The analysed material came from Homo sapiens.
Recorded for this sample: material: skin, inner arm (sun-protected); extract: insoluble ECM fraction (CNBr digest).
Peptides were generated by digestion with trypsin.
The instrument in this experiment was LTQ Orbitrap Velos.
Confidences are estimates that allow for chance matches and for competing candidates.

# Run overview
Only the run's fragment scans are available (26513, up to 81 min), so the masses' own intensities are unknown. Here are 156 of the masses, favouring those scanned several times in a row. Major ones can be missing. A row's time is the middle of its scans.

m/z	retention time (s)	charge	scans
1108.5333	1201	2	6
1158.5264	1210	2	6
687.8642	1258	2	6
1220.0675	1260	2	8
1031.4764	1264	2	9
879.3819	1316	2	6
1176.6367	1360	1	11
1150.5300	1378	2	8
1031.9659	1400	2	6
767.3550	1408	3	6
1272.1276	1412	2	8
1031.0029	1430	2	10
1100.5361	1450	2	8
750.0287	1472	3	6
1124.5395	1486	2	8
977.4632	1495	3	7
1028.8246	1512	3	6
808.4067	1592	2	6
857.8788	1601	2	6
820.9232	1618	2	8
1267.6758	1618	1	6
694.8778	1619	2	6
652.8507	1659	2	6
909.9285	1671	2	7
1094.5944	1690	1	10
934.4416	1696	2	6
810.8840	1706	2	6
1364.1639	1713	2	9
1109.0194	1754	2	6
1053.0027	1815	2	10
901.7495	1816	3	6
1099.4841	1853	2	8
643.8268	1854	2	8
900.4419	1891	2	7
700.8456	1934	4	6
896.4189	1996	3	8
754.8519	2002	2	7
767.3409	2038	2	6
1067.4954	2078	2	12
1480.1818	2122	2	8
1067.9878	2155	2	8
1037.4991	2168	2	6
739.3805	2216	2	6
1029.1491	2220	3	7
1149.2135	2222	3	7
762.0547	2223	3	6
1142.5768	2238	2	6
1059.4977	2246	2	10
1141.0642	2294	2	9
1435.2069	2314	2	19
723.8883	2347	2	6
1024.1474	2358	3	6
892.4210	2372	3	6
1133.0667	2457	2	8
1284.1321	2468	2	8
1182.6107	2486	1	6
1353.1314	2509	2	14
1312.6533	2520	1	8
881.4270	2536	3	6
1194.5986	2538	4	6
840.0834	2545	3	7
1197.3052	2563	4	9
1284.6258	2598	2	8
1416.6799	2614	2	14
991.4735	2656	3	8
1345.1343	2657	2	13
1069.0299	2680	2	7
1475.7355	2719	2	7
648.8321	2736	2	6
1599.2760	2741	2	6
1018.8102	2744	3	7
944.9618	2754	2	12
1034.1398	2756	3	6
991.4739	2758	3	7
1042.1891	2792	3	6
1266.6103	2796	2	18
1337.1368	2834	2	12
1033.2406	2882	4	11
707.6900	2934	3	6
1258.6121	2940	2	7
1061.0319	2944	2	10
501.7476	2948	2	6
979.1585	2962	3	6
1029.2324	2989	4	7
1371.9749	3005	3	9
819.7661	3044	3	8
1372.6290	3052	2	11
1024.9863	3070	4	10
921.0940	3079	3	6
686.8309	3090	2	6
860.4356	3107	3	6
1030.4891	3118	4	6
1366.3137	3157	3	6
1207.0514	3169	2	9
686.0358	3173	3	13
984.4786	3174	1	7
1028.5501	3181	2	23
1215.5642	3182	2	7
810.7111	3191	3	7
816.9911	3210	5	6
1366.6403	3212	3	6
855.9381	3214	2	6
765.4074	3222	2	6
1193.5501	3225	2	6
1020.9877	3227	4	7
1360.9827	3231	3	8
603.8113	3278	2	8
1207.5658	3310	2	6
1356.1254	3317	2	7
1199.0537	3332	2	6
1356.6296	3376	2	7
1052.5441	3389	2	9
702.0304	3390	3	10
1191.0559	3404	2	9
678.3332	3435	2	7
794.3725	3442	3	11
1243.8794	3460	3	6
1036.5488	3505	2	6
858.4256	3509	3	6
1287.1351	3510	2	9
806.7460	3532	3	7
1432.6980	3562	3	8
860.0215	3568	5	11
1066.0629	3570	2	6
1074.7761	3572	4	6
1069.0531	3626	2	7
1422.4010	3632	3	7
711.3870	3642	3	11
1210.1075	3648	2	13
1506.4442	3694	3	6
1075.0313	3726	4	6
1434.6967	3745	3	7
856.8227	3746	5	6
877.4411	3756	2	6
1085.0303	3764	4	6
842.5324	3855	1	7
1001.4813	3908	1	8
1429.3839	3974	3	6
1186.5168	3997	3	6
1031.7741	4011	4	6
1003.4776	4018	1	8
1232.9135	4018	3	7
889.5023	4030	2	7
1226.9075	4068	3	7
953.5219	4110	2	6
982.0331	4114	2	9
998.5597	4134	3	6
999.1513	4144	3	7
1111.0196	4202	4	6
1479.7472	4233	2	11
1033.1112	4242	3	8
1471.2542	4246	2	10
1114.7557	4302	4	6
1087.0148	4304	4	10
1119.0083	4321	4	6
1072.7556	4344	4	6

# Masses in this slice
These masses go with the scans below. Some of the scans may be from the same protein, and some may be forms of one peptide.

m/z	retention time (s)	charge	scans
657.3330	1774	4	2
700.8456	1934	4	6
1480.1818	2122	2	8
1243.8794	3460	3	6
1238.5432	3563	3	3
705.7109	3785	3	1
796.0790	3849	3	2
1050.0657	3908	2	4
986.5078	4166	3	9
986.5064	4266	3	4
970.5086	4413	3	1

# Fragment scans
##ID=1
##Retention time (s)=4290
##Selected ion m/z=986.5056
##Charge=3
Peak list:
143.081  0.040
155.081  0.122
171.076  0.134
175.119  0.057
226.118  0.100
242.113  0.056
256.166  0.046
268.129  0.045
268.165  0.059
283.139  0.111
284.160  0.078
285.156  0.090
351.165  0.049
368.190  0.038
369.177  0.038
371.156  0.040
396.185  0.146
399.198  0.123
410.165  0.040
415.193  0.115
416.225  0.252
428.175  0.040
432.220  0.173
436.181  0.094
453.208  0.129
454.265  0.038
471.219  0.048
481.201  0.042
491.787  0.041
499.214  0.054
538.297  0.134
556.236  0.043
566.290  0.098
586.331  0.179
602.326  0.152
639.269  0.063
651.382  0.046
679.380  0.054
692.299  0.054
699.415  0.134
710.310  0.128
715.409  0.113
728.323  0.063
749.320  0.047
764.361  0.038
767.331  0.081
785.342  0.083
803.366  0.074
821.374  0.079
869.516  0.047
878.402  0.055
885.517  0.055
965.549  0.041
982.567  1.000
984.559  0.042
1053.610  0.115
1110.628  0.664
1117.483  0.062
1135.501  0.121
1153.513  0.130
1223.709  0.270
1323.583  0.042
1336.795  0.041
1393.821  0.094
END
Assignment: GPSGEAGTAGPP[+15.9949]GTP[+15.9949]GP[+15.9949]QGLLGAP[+15.9949]GILGLPGSR (about even); else GPSGEAGTAGPP[+15.9949]GTP[+15.9949]GP[+15.9949]QGLLGAPGILGLP[+15.9949]GSR (less likely)
These differ only in where the modification sits.
From: Collagen alpha-2(I) chain (COL1A2, P08123), if the peptide is right
Assignments, assuming the first: 982.567 (y10) | 1110.628 (y12) | 1223.709 (y13) | 416.225 (y4) | 586.331 (y6) | 699.415 (y7) | 171.076 (int. P[+15.9949]G) | 1153.513 (b14) | 710.310 (b9-H2O) | 399.198 (y4-NH3) | 155.081 (b2) | 1135.501 (b14-H2O) | 1053.610 (y11) | 226.118 (int. AGP) | 1393.821 (y15) | 285.156 (y6-NH3++) | 785.342 (b10) | 767.331 (b10-H2O) | 284.160 (int. P[+15.9949]GI) | 639.269 (b8-H2O) | 728.323 (b9) | 268.165 (int. GLP) | 175.119 (y1) | 242.113 (b3) | 499.214 (b6) | 471.219 (a6) | 869.516 (y9) | 268.129 (int. GPP[+15.9949]) | 556.236 (b7) | 481.201 (b6-H2O) | 1323.583 (b16) | 965.549 (y10-NH3) | 491.787 (y10++) | 1336.795 (y14) | 428.175 (b5) | 143.081 (int. P[+15.9949]G-CO) | 371.156 (int. PSGE) | 410.165 (b5-H2O) | 454.265 (int. P[+15.9949]GILG) | 369.177 (int. PP[+15.9949]GT)

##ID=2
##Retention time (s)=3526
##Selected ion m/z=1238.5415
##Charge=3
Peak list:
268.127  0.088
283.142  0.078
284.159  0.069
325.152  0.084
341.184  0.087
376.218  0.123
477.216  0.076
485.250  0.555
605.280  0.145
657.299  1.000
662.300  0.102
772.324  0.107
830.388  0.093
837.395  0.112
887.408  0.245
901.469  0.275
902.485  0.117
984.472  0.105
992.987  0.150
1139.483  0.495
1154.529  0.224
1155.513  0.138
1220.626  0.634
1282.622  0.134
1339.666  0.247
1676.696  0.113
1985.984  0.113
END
Assignment: GPQGHQGPAGPP[+15.9949]GPP[+15.9949]GPP[+15.9949]GPPGVSGGGYDFGYDGDFYR (less likely); else GPQGHQGPAGPP[+15.9949]GPP[+15.9949]GPPGPP[+15.9949]GVSGGGYDFGYDGDFYR (less likely)
These differ only in where the modification sits.
From: Collagen alpha-2(I) chain (COL1A2, P08123), if the peptide is right
Assignments, assuming the first: 657.299 (y5) | 485.250 (y3) | 1139.483 (y9) | 887.408 (b10) | 1154.529 (b13) | 605.280 (b6) | 772.324 (y6) | 984.472 (b11) | 662.300 (b7) | 830.388 (b9) | 268.127 (int. GPP[+15.9949]) | 341.184 (int. PGVS) | 325.152 (int. GPP[+15.9949]G) | 283.142 (b3) | 477.216 (b5)

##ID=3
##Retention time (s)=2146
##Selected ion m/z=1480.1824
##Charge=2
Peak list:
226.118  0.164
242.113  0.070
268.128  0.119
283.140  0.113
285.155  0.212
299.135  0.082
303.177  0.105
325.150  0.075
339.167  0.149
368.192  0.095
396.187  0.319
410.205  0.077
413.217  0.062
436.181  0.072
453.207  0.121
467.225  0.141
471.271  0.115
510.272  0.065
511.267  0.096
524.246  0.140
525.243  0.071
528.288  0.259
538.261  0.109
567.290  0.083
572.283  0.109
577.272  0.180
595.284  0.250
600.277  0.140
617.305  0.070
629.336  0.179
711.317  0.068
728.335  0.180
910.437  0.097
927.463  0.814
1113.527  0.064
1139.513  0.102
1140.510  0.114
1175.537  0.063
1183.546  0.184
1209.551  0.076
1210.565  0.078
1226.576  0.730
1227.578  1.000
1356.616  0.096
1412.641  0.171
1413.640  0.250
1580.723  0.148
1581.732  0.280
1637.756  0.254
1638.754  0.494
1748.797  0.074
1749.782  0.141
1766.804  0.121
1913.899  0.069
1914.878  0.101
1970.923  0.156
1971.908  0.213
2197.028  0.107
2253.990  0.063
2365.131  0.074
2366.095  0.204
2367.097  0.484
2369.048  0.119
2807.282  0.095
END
Assignment: GPP[+15.9949]GAAGAP[+15.9949]GPQGFQGPAGEP[+15.9949]GEP[+15.9949]GQTGPAGAR (less likely)
From: Collagen alpha-2(I) chain (COL1A2, P08123), if the peptide is right
Assignments: 1227.578 (y13 13C) | 927.463 (y10) | 1226.576 (y13) | 1638.754 (y18 13C) | 396.187 (b5) | 1581.732 (y17 13C) | 528.288 (y6) | 1637.756 (y18) | 1413.640 (y15 13C) | 595.284 (b8) | 577.272 (b8-H2O) | 629.336 (y7) | 1412.641 (y15) | 226.118 (int. GPA) | 339.167 (int. PP[+15.9949]GA) | 1580.723 (y17) | 467.225 (b6) | 600.277 (int. P[+15.9949]GPQGF) | 524.246 (b7) | 453.207 (int. P[+15.9949]GPQG) | 268.128 (b3) | 471.271 (y5) | 283.140 (int. GPQ) | 303.177 (y3) | 910.437 (y10-NH3) | 511.267 (y6-NH3) | 368.192 (a5) | 567.290 (a8) | 299.135 (int. P[+15.9949]GQ) | 1210.565 (y13-NH3 13C) | 410.205 (int. PP[+15.9949]GAA) | 1209.551 (y13-NH3) | 325.150 (b4) | 242.113 (int. P[+15.9949]GA) | 1113.527 (y12)

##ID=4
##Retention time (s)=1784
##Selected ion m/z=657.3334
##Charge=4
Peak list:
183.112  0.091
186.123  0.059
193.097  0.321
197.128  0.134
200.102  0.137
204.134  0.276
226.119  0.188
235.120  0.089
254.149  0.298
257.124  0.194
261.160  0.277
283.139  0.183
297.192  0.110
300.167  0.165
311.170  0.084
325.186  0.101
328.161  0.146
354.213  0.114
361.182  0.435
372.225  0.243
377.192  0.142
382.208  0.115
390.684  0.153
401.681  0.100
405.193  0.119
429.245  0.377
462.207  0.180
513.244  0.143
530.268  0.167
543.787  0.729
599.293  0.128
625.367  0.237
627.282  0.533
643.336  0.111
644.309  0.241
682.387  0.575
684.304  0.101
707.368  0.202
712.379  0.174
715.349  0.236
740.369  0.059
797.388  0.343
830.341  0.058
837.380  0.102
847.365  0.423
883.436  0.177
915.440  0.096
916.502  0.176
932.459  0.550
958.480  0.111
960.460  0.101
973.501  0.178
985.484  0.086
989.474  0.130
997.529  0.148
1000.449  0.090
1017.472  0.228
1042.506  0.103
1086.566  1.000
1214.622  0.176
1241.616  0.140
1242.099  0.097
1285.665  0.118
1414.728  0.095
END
Assignment: GERGYP[+15.9949]GNIGPVGAAGAP[+15.9949]GPHGPVGPAGK (less likely)
From: Collagen alpha-2(I) chain (COL1A2, P08123), if the peptide is right
Assignments: 1086.566 (y12) | 543.787 (y12++) | 682.387 (y8) | 932.459 (a9) | 847.365 (b8) | 429.245 (y5) | 254.149 (int. GPV) | 204.134 (y2) | 372.225 (y4) | 625.367 (y7) | 1017.472 (b10) | 707.368 (y17++) | 257.124 (int. GAAG) | 226.119 (int. GPA) | 283.139 (int. GPAG) | 462.207 (int. P[+15.9949]GPHG) | 916.502 (y10) | 1214.622 (y14) | 377.192 (int. RGY) | 200.102 (int. GAA) | 989.474 (a10) | 1285.665 (y15) | 382.208 (int. NIGP) | 354.213 (y4-H2O) | 643.336 (y15++) | 325.186 (int. PVGA) | 960.460 (b9) | 1000.449 (b10-NH3) | 311.170 (int. GPVG) | 186.123 (y2-H2O) | 830.341 (b8-NH3)

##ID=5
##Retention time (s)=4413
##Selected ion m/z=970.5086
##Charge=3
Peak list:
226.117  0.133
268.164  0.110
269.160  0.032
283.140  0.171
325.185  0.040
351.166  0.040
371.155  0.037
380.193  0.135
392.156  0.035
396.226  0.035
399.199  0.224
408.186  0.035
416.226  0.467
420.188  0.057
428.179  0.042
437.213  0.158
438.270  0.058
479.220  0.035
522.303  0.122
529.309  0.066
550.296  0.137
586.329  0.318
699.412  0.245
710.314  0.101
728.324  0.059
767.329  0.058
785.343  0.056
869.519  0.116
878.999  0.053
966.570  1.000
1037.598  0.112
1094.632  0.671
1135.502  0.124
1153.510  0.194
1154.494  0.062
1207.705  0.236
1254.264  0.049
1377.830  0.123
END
Assignment: GPSGEAGTAGPP[+15.9949]GTPGPQGLLGAPGILGLPGSR (less likely)
From: Collagen alpha-2(I) chain (COL1A2, P08123), if the peptide is right
Assignments: 966.570 (y10) | 1094.632 (y12) | 416.226 (y4) | 586.329 (y6) | 699.412 (y7) | 1207.705 (y13) | 399.199 (y4-NH3) | 1153.510 (b14) | 283.140 (int. GPQ) | 437.213 (int. PGPQG) | 550.296 (int. PGPQGL) | 380.193 (int. PGPQ) | 226.117 (int. PQ) | 1135.502 (b14-H2O) | 1377.830 (y15) | 869.519 (y9) | 1037.598 (y11) | 268.164 (int. PGI) | 710.314 (b9-H2O) | 529.309 (y5) | 728.324 (b9) | 767.329 (b10-H2O) | 438.270 (int. PGILG) | 785.343 (b10) | 878.999 (y19++) | 428.179 (b5) | 325.185 (int. GLPG) | 371.155 (int. PSGE) | 396.226 (int. PQGL)

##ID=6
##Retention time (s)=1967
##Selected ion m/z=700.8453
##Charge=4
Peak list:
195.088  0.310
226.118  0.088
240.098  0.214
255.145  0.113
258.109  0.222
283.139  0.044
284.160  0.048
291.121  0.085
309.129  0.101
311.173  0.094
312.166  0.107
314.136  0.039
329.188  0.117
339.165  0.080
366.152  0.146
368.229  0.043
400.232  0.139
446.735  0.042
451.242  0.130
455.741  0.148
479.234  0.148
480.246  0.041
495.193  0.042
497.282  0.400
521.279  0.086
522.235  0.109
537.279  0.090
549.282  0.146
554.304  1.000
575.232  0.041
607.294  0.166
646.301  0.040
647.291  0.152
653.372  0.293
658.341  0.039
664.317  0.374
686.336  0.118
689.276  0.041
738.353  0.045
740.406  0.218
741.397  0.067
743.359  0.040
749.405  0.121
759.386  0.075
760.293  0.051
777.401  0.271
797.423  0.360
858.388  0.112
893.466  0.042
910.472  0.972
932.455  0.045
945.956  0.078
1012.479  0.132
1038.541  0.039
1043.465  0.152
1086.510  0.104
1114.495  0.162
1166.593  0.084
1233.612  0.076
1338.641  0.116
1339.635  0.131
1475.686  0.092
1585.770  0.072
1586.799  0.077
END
Assignment: GHNGLQGLP[+15.9949]GIAGHHGDQGAP[+15.9949]GSVGPAGPR (more likely than not)
From: Collagen alpha-2(I) chain (COL1A2, P08123), if the peptide is right
Assignments: 554.304 (y6) | 910.472 (y10) | 497.282 (y5) | 664.317 (b7) | 797.423 (y9) | 195.088 (b2) | 653.372 (y7) | 777.401 (b8) | 258.109 (int. P[+15.9949]GS) | 740.406 (y8) | 240.098 (int. P[+15.9949]GS-H2O) | 607.294 (b6) | 647.291 (b7-NH3) | 479.234 (b5) | 455.741 (y10++) | 366.152 (b4) | 400.232 (y4) | 1012.479 (y22++) | 1339.635 (y15 13C) | 451.242 (a5) | 749.405 (a8) | 1338.641 (y15) | 255.145 (y2-NH3) | 312.166 (y3-NH3) | 309.129 (b3) | 1475.686 (y16) | 537.279 (y6-NH3) | 226.118 (int. GPA) | 291.121 (b3-H2O) | 1166.593 (y13) | 945.956 (b20++) | 759.386 (b8-H2O) | 284.160 (int. GLP[+15.9949]) | 738.353 (y16++) | 283.139 (int. GPAG) | 446.735 (y10-H2O++) | 646.301 (b7-H2O) | 1038.541 (y12)

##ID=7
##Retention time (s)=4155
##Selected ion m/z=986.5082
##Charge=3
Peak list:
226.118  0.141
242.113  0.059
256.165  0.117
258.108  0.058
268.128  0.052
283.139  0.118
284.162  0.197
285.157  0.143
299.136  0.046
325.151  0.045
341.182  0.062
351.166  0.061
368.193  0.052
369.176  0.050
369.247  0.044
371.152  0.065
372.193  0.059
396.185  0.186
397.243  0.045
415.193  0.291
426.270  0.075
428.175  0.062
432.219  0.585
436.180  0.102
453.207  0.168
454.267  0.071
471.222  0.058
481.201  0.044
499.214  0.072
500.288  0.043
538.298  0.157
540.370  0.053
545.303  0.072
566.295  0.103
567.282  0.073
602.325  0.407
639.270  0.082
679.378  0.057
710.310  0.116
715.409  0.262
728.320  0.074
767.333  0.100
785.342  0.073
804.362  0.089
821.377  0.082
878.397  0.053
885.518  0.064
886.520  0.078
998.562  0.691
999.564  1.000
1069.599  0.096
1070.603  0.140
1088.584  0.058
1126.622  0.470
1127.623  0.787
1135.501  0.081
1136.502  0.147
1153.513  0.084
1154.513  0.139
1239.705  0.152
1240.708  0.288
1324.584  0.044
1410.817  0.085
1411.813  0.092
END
Assignment: GPSGEAGTAGPP[+15.9949]GTP[+15.9949]GPQGLLGAP[+15.9949]GILGLP[+15.9949]GSR (less likely)
From: Collagen alpha-2(I) chain (COL1A2, P08123), if the peptide is right
Assignments: 998.562 (y10) | 432.219 (y4) | 1126.622 (y12) | 602.325 (y6) | 415.193 (y4-NH3) | 715.409 (y7) | 284.162 (int. P[+15.9949]GI) | 396.185 (int. P[+15.9949]GPQ) | 453.207 (int. P[+15.9949]GPQG) | 1239.705 (y13) | 226.118 (int. PQ) | 283.139 (int. GPQ) | 710.310 (b9-H2O) | 566.295 (int. P[+15.9949]GPQGL) | 767.333 (b10-H2O) | 1069.599 (y11) | 1153.513 (b14) | 639.270 (b8-H2O) | 1135.501 (b14-H2O) | 728.320 (b9) | 785.342 (b10) | 499.214 (b6) | 545.303 (y5) | 454.267 (int. P[+15.9949]GILG) | 885.518 (y9) | 341.182 (int. GLP[+15.9949]G) | 428.175 (b5) | 242.113 (b3) | 258.108 (int. GEA) | 471.222 (a6) | 268.128 (int. GPP[+15.9949]) | 369.176 (int. PP[+15.9949]GT) | 299.136 (b4) | 325.151 (int. GPP[+15.9949]G) | 397.243 (int. P[+15.9949]GIL) | 481.201 (b6-H2O)

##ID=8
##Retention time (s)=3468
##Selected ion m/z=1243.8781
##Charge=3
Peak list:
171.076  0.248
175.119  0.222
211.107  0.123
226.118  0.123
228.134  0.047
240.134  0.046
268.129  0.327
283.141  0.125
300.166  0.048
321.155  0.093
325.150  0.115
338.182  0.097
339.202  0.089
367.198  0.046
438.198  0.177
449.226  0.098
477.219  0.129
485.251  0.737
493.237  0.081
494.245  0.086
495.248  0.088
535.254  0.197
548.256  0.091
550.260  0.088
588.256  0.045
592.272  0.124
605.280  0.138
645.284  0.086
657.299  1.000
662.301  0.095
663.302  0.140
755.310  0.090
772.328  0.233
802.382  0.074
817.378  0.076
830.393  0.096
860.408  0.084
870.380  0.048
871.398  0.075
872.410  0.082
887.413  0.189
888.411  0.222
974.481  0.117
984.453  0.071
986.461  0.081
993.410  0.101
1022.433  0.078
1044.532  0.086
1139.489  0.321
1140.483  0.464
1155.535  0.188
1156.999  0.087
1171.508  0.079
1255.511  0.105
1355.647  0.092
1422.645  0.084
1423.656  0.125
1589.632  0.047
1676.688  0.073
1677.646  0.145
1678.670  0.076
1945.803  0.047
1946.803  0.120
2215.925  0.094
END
Assignment: GPQGHQGPAGPP[+15.9949]GPP[+15.9949]GP[+15.9949]P[+15.9949]GPPGVSGGGYDFGYDGDFYR (less likely); else GPQGHQGPAGPP[+15.9949]GP[+15.9949]P[+15.9949]GPP[+15.9949]GPPGVSGGGYDFGYDGDFYR (less likely); else GPQGHQGPAGPP[+15.9949]GPP[+15.9949]GP[+15.9949]PGPP[+15.9949]GVSGGGYDFGYDGDFYR (less likely); else GPQGHQGPAGPP[+15.9949]GP[+15.9949]P[+15.9949]GPPGPP[+15.9949]GVSGGGYDFGYDGDFYR (less likely)
These differ only in where the modification sits.
From: Collagen alpha-2(I) chain (COL1A2, P08123), if the peptide is right
Assignments, assuming the first: 657.299 (y5) | 485.251 (y3) | 268.129 (int. GPP[+15.9949]) | 1139.489 (y9) | 171.076 (int. P[+15.9949]G) | 772.328 (y6) | 175.119 (y1) | 535.254 (int. PP[+15.9949]GPP[+15.9949]G) | 887.413 (b10) | 438.198 (int. P[+15.9949]GPP[+15.9949]G) | 605.280 (b6) | 477.219 (b5) | 283.141 (b3) | 226.118 (int. PQ) | 211.107 (int. PP[+15.9949]) | 325.150 (int. GPP[+15.9949]G) | 449.226 (a5) | 338.182 (y2) | 830.393 (b9) | 662.301 (b7) | 321.155 (y2-NH3) | 548.256 (int. PQGHQ) | 493.237 (int. PAGPP[+15.9949]G) | 870.380 (b10-NH3) | 588.256 (b6-NH3)

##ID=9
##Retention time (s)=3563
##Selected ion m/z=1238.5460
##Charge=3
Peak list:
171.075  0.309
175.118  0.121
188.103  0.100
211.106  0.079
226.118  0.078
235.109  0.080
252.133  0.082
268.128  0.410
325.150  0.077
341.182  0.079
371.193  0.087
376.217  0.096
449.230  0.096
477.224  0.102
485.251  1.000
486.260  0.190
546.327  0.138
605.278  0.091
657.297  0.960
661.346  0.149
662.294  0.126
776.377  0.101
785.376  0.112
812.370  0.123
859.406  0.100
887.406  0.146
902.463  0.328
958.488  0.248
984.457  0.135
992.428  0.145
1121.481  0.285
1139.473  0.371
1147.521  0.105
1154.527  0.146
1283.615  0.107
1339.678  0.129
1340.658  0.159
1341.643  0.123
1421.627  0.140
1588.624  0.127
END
Assignment: GPQGHQGPAGPP[+15.9949]GPP[+15.9949]GPP[+15.9949]GPPGVSGGGYDFGYDGDFYR (less likely); else GPQGHQGPAGPP[+15.9949]GPP[+15.9949]GPPGPP[+15.9949]GVSGGGYDFGYDGDFYR (less likely)
These differ only in where the modification sits.
From: Collagen alpha-2(I) chain (COL1A2, P08123), if the peptide is right
Assignments, assuming the first: 485.251 (y3) | 657.297 (y5) | 268.128 (int. GPP[+15.9949]) | 1139.473 (y9) | 171.075 (int. P[+15.9949]G) | 1154.527 (b13) | 887.406 (b10) | 984.457 (b11) | 1588.624 (y14) | 662.294 (b7) | 812.370 (b9-H2O) | 175.118 (y1) | 477.224 (b5) | 605.278 (b6) | 252.133 (int. GPP) | 341.182 (int. PGVS) | 211.106 (int. PP[+15.9949]) | 226.118 (int. PQ) | 325.150 (int. GPP[+15.9949]G)

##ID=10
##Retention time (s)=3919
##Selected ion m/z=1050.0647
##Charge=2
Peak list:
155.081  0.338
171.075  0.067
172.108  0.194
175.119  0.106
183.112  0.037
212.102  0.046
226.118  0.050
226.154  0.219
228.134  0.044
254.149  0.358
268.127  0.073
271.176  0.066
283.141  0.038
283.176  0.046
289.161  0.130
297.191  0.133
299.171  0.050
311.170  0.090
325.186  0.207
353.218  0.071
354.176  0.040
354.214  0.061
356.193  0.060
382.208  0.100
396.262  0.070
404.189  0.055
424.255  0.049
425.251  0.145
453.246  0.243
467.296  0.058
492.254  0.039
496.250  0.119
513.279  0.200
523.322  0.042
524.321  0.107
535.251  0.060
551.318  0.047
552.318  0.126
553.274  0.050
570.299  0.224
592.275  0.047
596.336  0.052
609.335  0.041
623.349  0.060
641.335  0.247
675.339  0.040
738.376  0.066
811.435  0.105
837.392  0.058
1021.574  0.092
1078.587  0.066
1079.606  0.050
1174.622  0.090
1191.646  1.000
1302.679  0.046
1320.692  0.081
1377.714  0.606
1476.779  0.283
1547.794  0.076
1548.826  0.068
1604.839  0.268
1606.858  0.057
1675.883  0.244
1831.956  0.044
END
Assignment: GLPGVAGAVGEP[+15.9949]GPLGIAGPP[+15.9949]GAR (more likely than not)
From: Collagen alpha-2(I) chain (COL1A2, P08123), if the peptide is right
Assignments: 1191.646 (y13) | 1377.714 (y15) | 254.149 (int. PGV) | 155.081 (int. PG) | 1476.779 (y16) | 1604.839 (y18) | 641.335 (y7) | 1675.883 (y19) | 453.246 (int. PGVAGA) | 570.299 (y6) | 325.186 (b4) | 513.279 (y5) | 297.191 (a4) | 552.318 (b7) | 496.250 (y5-NH3) | 524.321 (a7) | 175.119 (y1) | 811.435 (y9) | 382.208 (int. PGVAG) | 1021.574 (y11) | 1174.622 (y13-NH3) | 1320.692 (y14) | 1547.794 (y17) | 268.127 (int. P[+15.9949]GP) | 396.262 (a5) | 171.075 (int. P[+15.9949]G) | 1078.587 (y12) | 623.349 (b8) | 596.336 (y13++) | 226.118 (int. AGP) | 553.274 (y6-NH3) | 299.171 (int. VAGA) | 424.255 (b5) | 551.318 (int. P[+15.9949]GPLGI) | 1302.679 (y14-H2O) | 1831.956 (y21) | 228.134 (int. GVA)

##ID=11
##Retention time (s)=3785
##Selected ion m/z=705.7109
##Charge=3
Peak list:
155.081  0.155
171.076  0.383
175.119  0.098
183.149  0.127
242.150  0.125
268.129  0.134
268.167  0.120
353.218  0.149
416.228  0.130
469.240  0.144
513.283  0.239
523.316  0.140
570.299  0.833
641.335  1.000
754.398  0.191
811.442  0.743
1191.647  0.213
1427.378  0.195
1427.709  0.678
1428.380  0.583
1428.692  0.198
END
Assignment: GLP[+15.9949]GVAGAVGEP[+15.9949]GPLGIAGPP[+15.9949]GAR (less likely)
From: Collagen alpha-2(I) chain (COL1A2, P08123), if the peptide is right
Assignments: 641.335 (y7) | 570.299 (y6) | 811.442 (y9) | 171.076 (int. P[+15.9949]G) | 513.283 (y5) | 1191.647 (y13) | 155.081 (int. GP) | 469.240 (int. P[+15.9949]GVAGA) | 268.129 (int. P[+15.9949]GP) | 416.228 (y4) | 242.150 (int. GIA) | 268.167 (int. GPL) | 175.119 (y1)

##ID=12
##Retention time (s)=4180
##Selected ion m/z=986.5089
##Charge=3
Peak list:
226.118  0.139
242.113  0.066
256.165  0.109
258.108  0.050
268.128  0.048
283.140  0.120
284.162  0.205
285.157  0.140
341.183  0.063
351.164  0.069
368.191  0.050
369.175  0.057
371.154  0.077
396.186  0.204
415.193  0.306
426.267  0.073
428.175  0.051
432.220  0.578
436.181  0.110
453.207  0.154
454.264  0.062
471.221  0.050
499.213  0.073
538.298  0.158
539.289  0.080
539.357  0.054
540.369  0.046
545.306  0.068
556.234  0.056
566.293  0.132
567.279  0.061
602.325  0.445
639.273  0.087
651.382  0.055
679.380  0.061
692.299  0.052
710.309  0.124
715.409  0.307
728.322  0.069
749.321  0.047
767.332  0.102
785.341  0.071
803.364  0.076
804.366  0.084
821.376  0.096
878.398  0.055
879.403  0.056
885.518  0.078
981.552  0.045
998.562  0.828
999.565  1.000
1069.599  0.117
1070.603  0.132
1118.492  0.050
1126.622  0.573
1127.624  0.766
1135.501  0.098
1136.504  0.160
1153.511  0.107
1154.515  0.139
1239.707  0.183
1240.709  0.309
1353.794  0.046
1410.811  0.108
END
Assignment: GPSGEAGTAGPP[+15.9949]GTP[+15.9949]GPQGLLGAP[+15.9949]GILGLP[+15.9949]GSR (less likely)
From: Collagen alpha-2(I) chain (COL1A2, P08123), if the peptide is right
Assignments: 999.565 (y10 13C) | 998.562 (y10) | 1127.624 (y12 13C) | 432.220 (y4) | 1126.622 (y12) | 602.325 (y6) | 715.409 (y7) | 415.193 (y4-NH3) | 284.162 (int. P[+15.9949]GI) | 396.186 (int. P[+15.9949]GPQ) | 1239.707 (y13) | 453.207 (int. P[+15.9949]GPQG) | 226.118 (int. PQ) | 1154.515 (b14 13C) | 1070.603 (y11 13C) | 566.293 (int. P[+15.9949]GPQGL) | 710.309 (b9-H2O) | 283.140 (int. GPQ) | 1069.599 (y11) | 1153.511 (b14) | 767.332 (b10-H2O) | 1135.501 (b14-H2O) | 639.273 (b8-H2O) | 885.518 (y9) | 371.154 (int. PSGE) | 499.213 (b6) | 785.341 (b10) | 728.322 (b9) | 545.306 (y5) | 242.113 (b3) | 341.183 (int. GLP[+15.9949]G) | 454.264 (int. P[+15.9949]GILG) | 369.175 (int. PP[+15.9949]GT) | 556.234 (b7) | 428.175 (b5) | 258.108 (int. GEA) | 471.221 (a6) | 268.128 (int. GPP[+15.9949])

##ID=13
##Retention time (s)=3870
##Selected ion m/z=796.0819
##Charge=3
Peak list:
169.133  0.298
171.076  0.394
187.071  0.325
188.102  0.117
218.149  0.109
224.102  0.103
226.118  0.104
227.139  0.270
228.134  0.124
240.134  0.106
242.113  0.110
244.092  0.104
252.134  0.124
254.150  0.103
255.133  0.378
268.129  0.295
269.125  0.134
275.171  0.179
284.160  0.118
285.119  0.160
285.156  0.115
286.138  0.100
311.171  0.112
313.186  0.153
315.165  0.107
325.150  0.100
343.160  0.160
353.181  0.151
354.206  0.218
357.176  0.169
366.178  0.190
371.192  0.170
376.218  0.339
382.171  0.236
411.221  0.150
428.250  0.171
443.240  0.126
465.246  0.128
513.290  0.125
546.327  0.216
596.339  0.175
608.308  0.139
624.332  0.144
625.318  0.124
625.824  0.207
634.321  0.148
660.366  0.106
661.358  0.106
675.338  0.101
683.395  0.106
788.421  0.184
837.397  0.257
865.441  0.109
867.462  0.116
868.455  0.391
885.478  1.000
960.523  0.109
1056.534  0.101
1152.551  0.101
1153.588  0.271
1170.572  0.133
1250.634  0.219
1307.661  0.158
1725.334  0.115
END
Assignment: GEVGLP[+15.9949]GLSGPVGPPGNPGANGLTGAK (more likely than not)
From: Collagen alpha-2(I) chain (COL1A2, P08123), if the peptide is right
Assignments: 885.478 (y10) | 171.076 (int. P[+15.9949]G) | 868.455 (y10-NH3) | 376.218 (y4) | 187.071 (b2) | 268.129 (b3-H2O) | 1153.588 (y13) | 227.139 (int. LP[+15.9949]) | 1250.634 (y14) | 546.327 (y6) | 625.824 (y14++) | 366.178 (int. PPGN) | 788.421 (y9) | 275.171 (y3) | 371.192 (int. P[+15.9949]GLS) | 343.160 (b4) | 1307.661 (y15) | 608.308 (b7-H2O) | 269.125 (int. PGN) | 443.240 (y10++) | 252.134 (int. GPP) | 284.160 (int. GLP[+15.9949]) | 867.462 (y10-H2O) | 285.156 (int. NGL) | 311.171 (int. GPVG) | 242.113 (int. SGP) | 218.149 (y2) | 865.441 (b10-H2O) | 315.165 (a4) | 660.366 (y7) | 226.118 (int. PGA) | 224.102 (int. SGP-H2O) | 254.150 (int. GPV) | 1056.534 (y12) | 286.138 (b3) | 325.150 (b4-H2O)

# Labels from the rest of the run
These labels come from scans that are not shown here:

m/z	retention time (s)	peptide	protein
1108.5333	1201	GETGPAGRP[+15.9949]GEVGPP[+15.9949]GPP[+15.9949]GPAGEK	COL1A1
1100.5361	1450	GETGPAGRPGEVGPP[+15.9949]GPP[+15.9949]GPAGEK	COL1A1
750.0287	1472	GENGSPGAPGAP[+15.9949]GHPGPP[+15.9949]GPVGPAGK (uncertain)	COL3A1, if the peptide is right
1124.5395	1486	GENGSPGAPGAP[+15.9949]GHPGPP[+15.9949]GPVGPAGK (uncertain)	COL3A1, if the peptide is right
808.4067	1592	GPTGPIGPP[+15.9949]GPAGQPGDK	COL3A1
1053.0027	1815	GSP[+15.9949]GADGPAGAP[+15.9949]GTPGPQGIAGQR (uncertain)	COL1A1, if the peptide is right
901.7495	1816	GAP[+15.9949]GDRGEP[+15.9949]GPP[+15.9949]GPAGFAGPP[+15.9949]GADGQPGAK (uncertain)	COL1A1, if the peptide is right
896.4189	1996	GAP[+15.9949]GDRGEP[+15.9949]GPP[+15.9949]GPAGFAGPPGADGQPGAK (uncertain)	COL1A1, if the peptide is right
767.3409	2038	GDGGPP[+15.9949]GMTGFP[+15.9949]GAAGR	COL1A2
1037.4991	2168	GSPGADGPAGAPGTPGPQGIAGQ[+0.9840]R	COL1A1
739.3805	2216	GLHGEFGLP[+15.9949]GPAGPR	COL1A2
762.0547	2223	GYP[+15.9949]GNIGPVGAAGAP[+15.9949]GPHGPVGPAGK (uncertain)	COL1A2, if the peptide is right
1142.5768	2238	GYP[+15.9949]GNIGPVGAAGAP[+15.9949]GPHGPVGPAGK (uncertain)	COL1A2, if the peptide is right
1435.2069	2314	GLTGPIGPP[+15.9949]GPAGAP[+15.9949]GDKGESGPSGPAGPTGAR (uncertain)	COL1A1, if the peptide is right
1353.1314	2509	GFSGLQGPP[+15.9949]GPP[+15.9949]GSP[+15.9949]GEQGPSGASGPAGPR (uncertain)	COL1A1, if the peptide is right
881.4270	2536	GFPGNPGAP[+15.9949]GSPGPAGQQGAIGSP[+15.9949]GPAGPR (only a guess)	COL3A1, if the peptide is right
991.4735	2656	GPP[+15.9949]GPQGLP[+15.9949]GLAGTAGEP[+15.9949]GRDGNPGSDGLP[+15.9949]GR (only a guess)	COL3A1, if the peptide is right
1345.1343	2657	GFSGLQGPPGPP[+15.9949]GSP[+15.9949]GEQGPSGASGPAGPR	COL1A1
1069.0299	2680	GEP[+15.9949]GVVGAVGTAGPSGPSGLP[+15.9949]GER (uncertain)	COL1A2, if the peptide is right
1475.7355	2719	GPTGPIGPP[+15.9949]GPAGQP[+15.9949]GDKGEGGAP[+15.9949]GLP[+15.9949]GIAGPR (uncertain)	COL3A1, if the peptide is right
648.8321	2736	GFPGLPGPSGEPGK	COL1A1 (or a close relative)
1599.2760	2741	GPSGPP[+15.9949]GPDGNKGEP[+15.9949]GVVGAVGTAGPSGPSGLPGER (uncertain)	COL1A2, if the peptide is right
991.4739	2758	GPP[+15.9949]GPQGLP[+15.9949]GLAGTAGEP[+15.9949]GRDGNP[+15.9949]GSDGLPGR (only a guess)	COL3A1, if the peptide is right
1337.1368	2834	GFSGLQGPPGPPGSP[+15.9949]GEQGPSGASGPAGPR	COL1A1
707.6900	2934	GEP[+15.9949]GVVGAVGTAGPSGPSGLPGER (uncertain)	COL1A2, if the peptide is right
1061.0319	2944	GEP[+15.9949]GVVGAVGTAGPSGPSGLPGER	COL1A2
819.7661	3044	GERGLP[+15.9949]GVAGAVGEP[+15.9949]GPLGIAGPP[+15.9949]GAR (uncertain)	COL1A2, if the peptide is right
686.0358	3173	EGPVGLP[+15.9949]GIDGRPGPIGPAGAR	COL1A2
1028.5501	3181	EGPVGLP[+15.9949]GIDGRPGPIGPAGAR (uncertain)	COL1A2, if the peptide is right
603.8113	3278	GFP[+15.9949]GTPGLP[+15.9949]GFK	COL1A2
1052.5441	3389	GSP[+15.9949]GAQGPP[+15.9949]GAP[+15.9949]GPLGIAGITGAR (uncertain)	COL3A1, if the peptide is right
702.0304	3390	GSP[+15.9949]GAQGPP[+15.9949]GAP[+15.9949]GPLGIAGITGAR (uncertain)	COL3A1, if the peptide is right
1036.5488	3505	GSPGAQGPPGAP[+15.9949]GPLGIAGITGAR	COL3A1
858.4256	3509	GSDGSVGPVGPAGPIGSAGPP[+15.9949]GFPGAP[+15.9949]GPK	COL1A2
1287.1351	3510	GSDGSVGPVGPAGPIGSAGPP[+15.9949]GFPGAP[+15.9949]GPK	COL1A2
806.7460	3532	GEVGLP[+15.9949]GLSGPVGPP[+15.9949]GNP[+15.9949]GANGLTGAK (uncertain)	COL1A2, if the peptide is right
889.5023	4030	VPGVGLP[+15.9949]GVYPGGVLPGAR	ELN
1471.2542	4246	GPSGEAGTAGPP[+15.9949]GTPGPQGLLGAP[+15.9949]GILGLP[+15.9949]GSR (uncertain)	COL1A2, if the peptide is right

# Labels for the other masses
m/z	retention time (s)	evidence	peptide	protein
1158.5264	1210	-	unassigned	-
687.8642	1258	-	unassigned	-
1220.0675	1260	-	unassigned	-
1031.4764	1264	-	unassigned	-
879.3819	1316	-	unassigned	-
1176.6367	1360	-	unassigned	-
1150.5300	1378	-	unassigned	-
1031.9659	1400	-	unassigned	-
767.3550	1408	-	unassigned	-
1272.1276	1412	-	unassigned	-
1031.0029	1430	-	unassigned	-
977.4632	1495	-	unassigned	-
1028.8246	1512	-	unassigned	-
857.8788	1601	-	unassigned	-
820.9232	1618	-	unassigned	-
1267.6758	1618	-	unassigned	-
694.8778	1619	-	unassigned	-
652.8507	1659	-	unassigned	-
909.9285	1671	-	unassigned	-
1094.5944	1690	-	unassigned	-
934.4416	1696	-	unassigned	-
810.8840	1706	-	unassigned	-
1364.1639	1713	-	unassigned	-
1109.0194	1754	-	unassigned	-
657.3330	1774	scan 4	GERGYP[+15.9949]GNIGPVGAAGAP[+15.9949]GPHGPVGPAGK (only a guess)	COL1A2, if the peptide is right
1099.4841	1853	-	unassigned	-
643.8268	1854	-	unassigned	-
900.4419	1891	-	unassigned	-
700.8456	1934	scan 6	GHNGLQGLP[+15.9949]GIAGHHGDQGAP[+15.9949]GSVGPAGPR (uncertain)	COL1A2, if the peptide is right
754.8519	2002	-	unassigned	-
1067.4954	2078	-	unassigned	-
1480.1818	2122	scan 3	GPP[+15.9949]GAAGAP[+15.9949]GPQGFQGPAGEP[+15.9949]GEP[+15.9949]GQTGPAGAR (only a guess)	COL1A2, if the peptide is right
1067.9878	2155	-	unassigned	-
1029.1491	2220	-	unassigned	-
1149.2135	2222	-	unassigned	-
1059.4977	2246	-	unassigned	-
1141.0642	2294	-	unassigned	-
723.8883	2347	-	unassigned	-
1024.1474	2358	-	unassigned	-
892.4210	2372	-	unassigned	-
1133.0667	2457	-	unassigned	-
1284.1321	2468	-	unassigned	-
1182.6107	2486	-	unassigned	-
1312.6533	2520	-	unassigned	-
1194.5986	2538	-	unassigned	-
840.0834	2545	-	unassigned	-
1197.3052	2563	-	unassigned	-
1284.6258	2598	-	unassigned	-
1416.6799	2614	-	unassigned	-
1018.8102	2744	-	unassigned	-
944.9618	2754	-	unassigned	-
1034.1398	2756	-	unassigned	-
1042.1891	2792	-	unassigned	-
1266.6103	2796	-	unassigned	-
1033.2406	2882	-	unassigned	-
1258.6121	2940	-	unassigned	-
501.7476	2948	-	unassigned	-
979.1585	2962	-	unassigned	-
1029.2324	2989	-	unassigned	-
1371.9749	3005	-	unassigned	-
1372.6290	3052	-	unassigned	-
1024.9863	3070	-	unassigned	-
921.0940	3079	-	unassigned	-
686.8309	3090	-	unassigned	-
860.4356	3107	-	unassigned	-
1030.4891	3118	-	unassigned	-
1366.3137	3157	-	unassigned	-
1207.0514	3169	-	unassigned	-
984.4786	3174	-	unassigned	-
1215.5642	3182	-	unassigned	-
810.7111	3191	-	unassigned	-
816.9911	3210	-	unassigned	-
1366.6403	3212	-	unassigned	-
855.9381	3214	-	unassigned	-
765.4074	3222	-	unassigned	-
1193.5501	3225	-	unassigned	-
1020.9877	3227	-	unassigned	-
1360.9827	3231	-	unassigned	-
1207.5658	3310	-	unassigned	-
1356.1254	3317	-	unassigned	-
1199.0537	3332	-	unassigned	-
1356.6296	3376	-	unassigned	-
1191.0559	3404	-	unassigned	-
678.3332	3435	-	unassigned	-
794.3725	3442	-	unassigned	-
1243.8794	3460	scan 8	GPQGHQGPAGPP[+15.9949]GPP[+15.9949]GP[+15.9949]P[+15.9949]GPPGVSGGGYDFGYDGDFYR (only a guess)	COL1A2, if the peptide is right
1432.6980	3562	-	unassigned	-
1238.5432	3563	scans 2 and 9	GPQGHQGPAGPP[+15.9949]GPP[+15.9949]GPP[+15.9949]GPPGVSGGGYDFGYDGDFYR (only a guess)	COL1A2, if the peptide is right
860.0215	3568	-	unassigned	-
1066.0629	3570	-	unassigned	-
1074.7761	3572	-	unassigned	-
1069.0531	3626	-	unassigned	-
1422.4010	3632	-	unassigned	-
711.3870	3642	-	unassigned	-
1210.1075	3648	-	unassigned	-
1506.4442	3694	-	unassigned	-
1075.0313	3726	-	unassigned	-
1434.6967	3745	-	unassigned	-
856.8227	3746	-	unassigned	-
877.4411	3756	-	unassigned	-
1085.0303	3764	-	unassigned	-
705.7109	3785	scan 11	GLP[+15.9949]GVAGAVGEP[+15.9949]GPLGIAGPP[+15.9949]GAR (only a guess)	COL1A2, if the peptide is right
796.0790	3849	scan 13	GEVGLP[+15.9949]GLSGPVGPPGNPGANGLTGAK (uncertain)	COL1A2, if the peptide is right
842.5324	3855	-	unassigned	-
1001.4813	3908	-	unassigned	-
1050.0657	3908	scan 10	GLPGVAGAVGEP[+15.9949]GPLGIAGPP[+15.9949]GAR (uncertain)	COL1A2, if the peptide is right
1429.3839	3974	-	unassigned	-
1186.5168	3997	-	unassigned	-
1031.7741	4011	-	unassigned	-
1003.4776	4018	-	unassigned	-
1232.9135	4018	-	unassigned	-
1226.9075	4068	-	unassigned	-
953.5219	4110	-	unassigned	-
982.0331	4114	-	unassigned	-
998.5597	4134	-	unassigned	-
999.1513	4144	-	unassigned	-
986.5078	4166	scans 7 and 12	GPSGEAGTAGPP[+15.9949]GTP[+15.9949]GPQGLLGAP[+15.9949]GILGLP[+15.9949]GSR (only a guess)	COL1A2, if the peptide is right
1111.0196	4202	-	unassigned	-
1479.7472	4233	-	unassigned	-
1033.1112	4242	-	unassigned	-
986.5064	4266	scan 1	GPSGEAGTAGPP[+15.9949]GTP[+15.9949]GP[+15.9949]QGLLGAP[+15.9949]GILGLPGSR (uncertain)	COL1A2, if the peptide is right
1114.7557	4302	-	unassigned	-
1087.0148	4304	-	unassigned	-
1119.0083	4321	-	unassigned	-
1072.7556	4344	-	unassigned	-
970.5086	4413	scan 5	GPSGEAGTAGPP[+15.9949]GTPGPQGLLGAPGILGLPGSR (only a guess)	COL1A2, if the peptide is right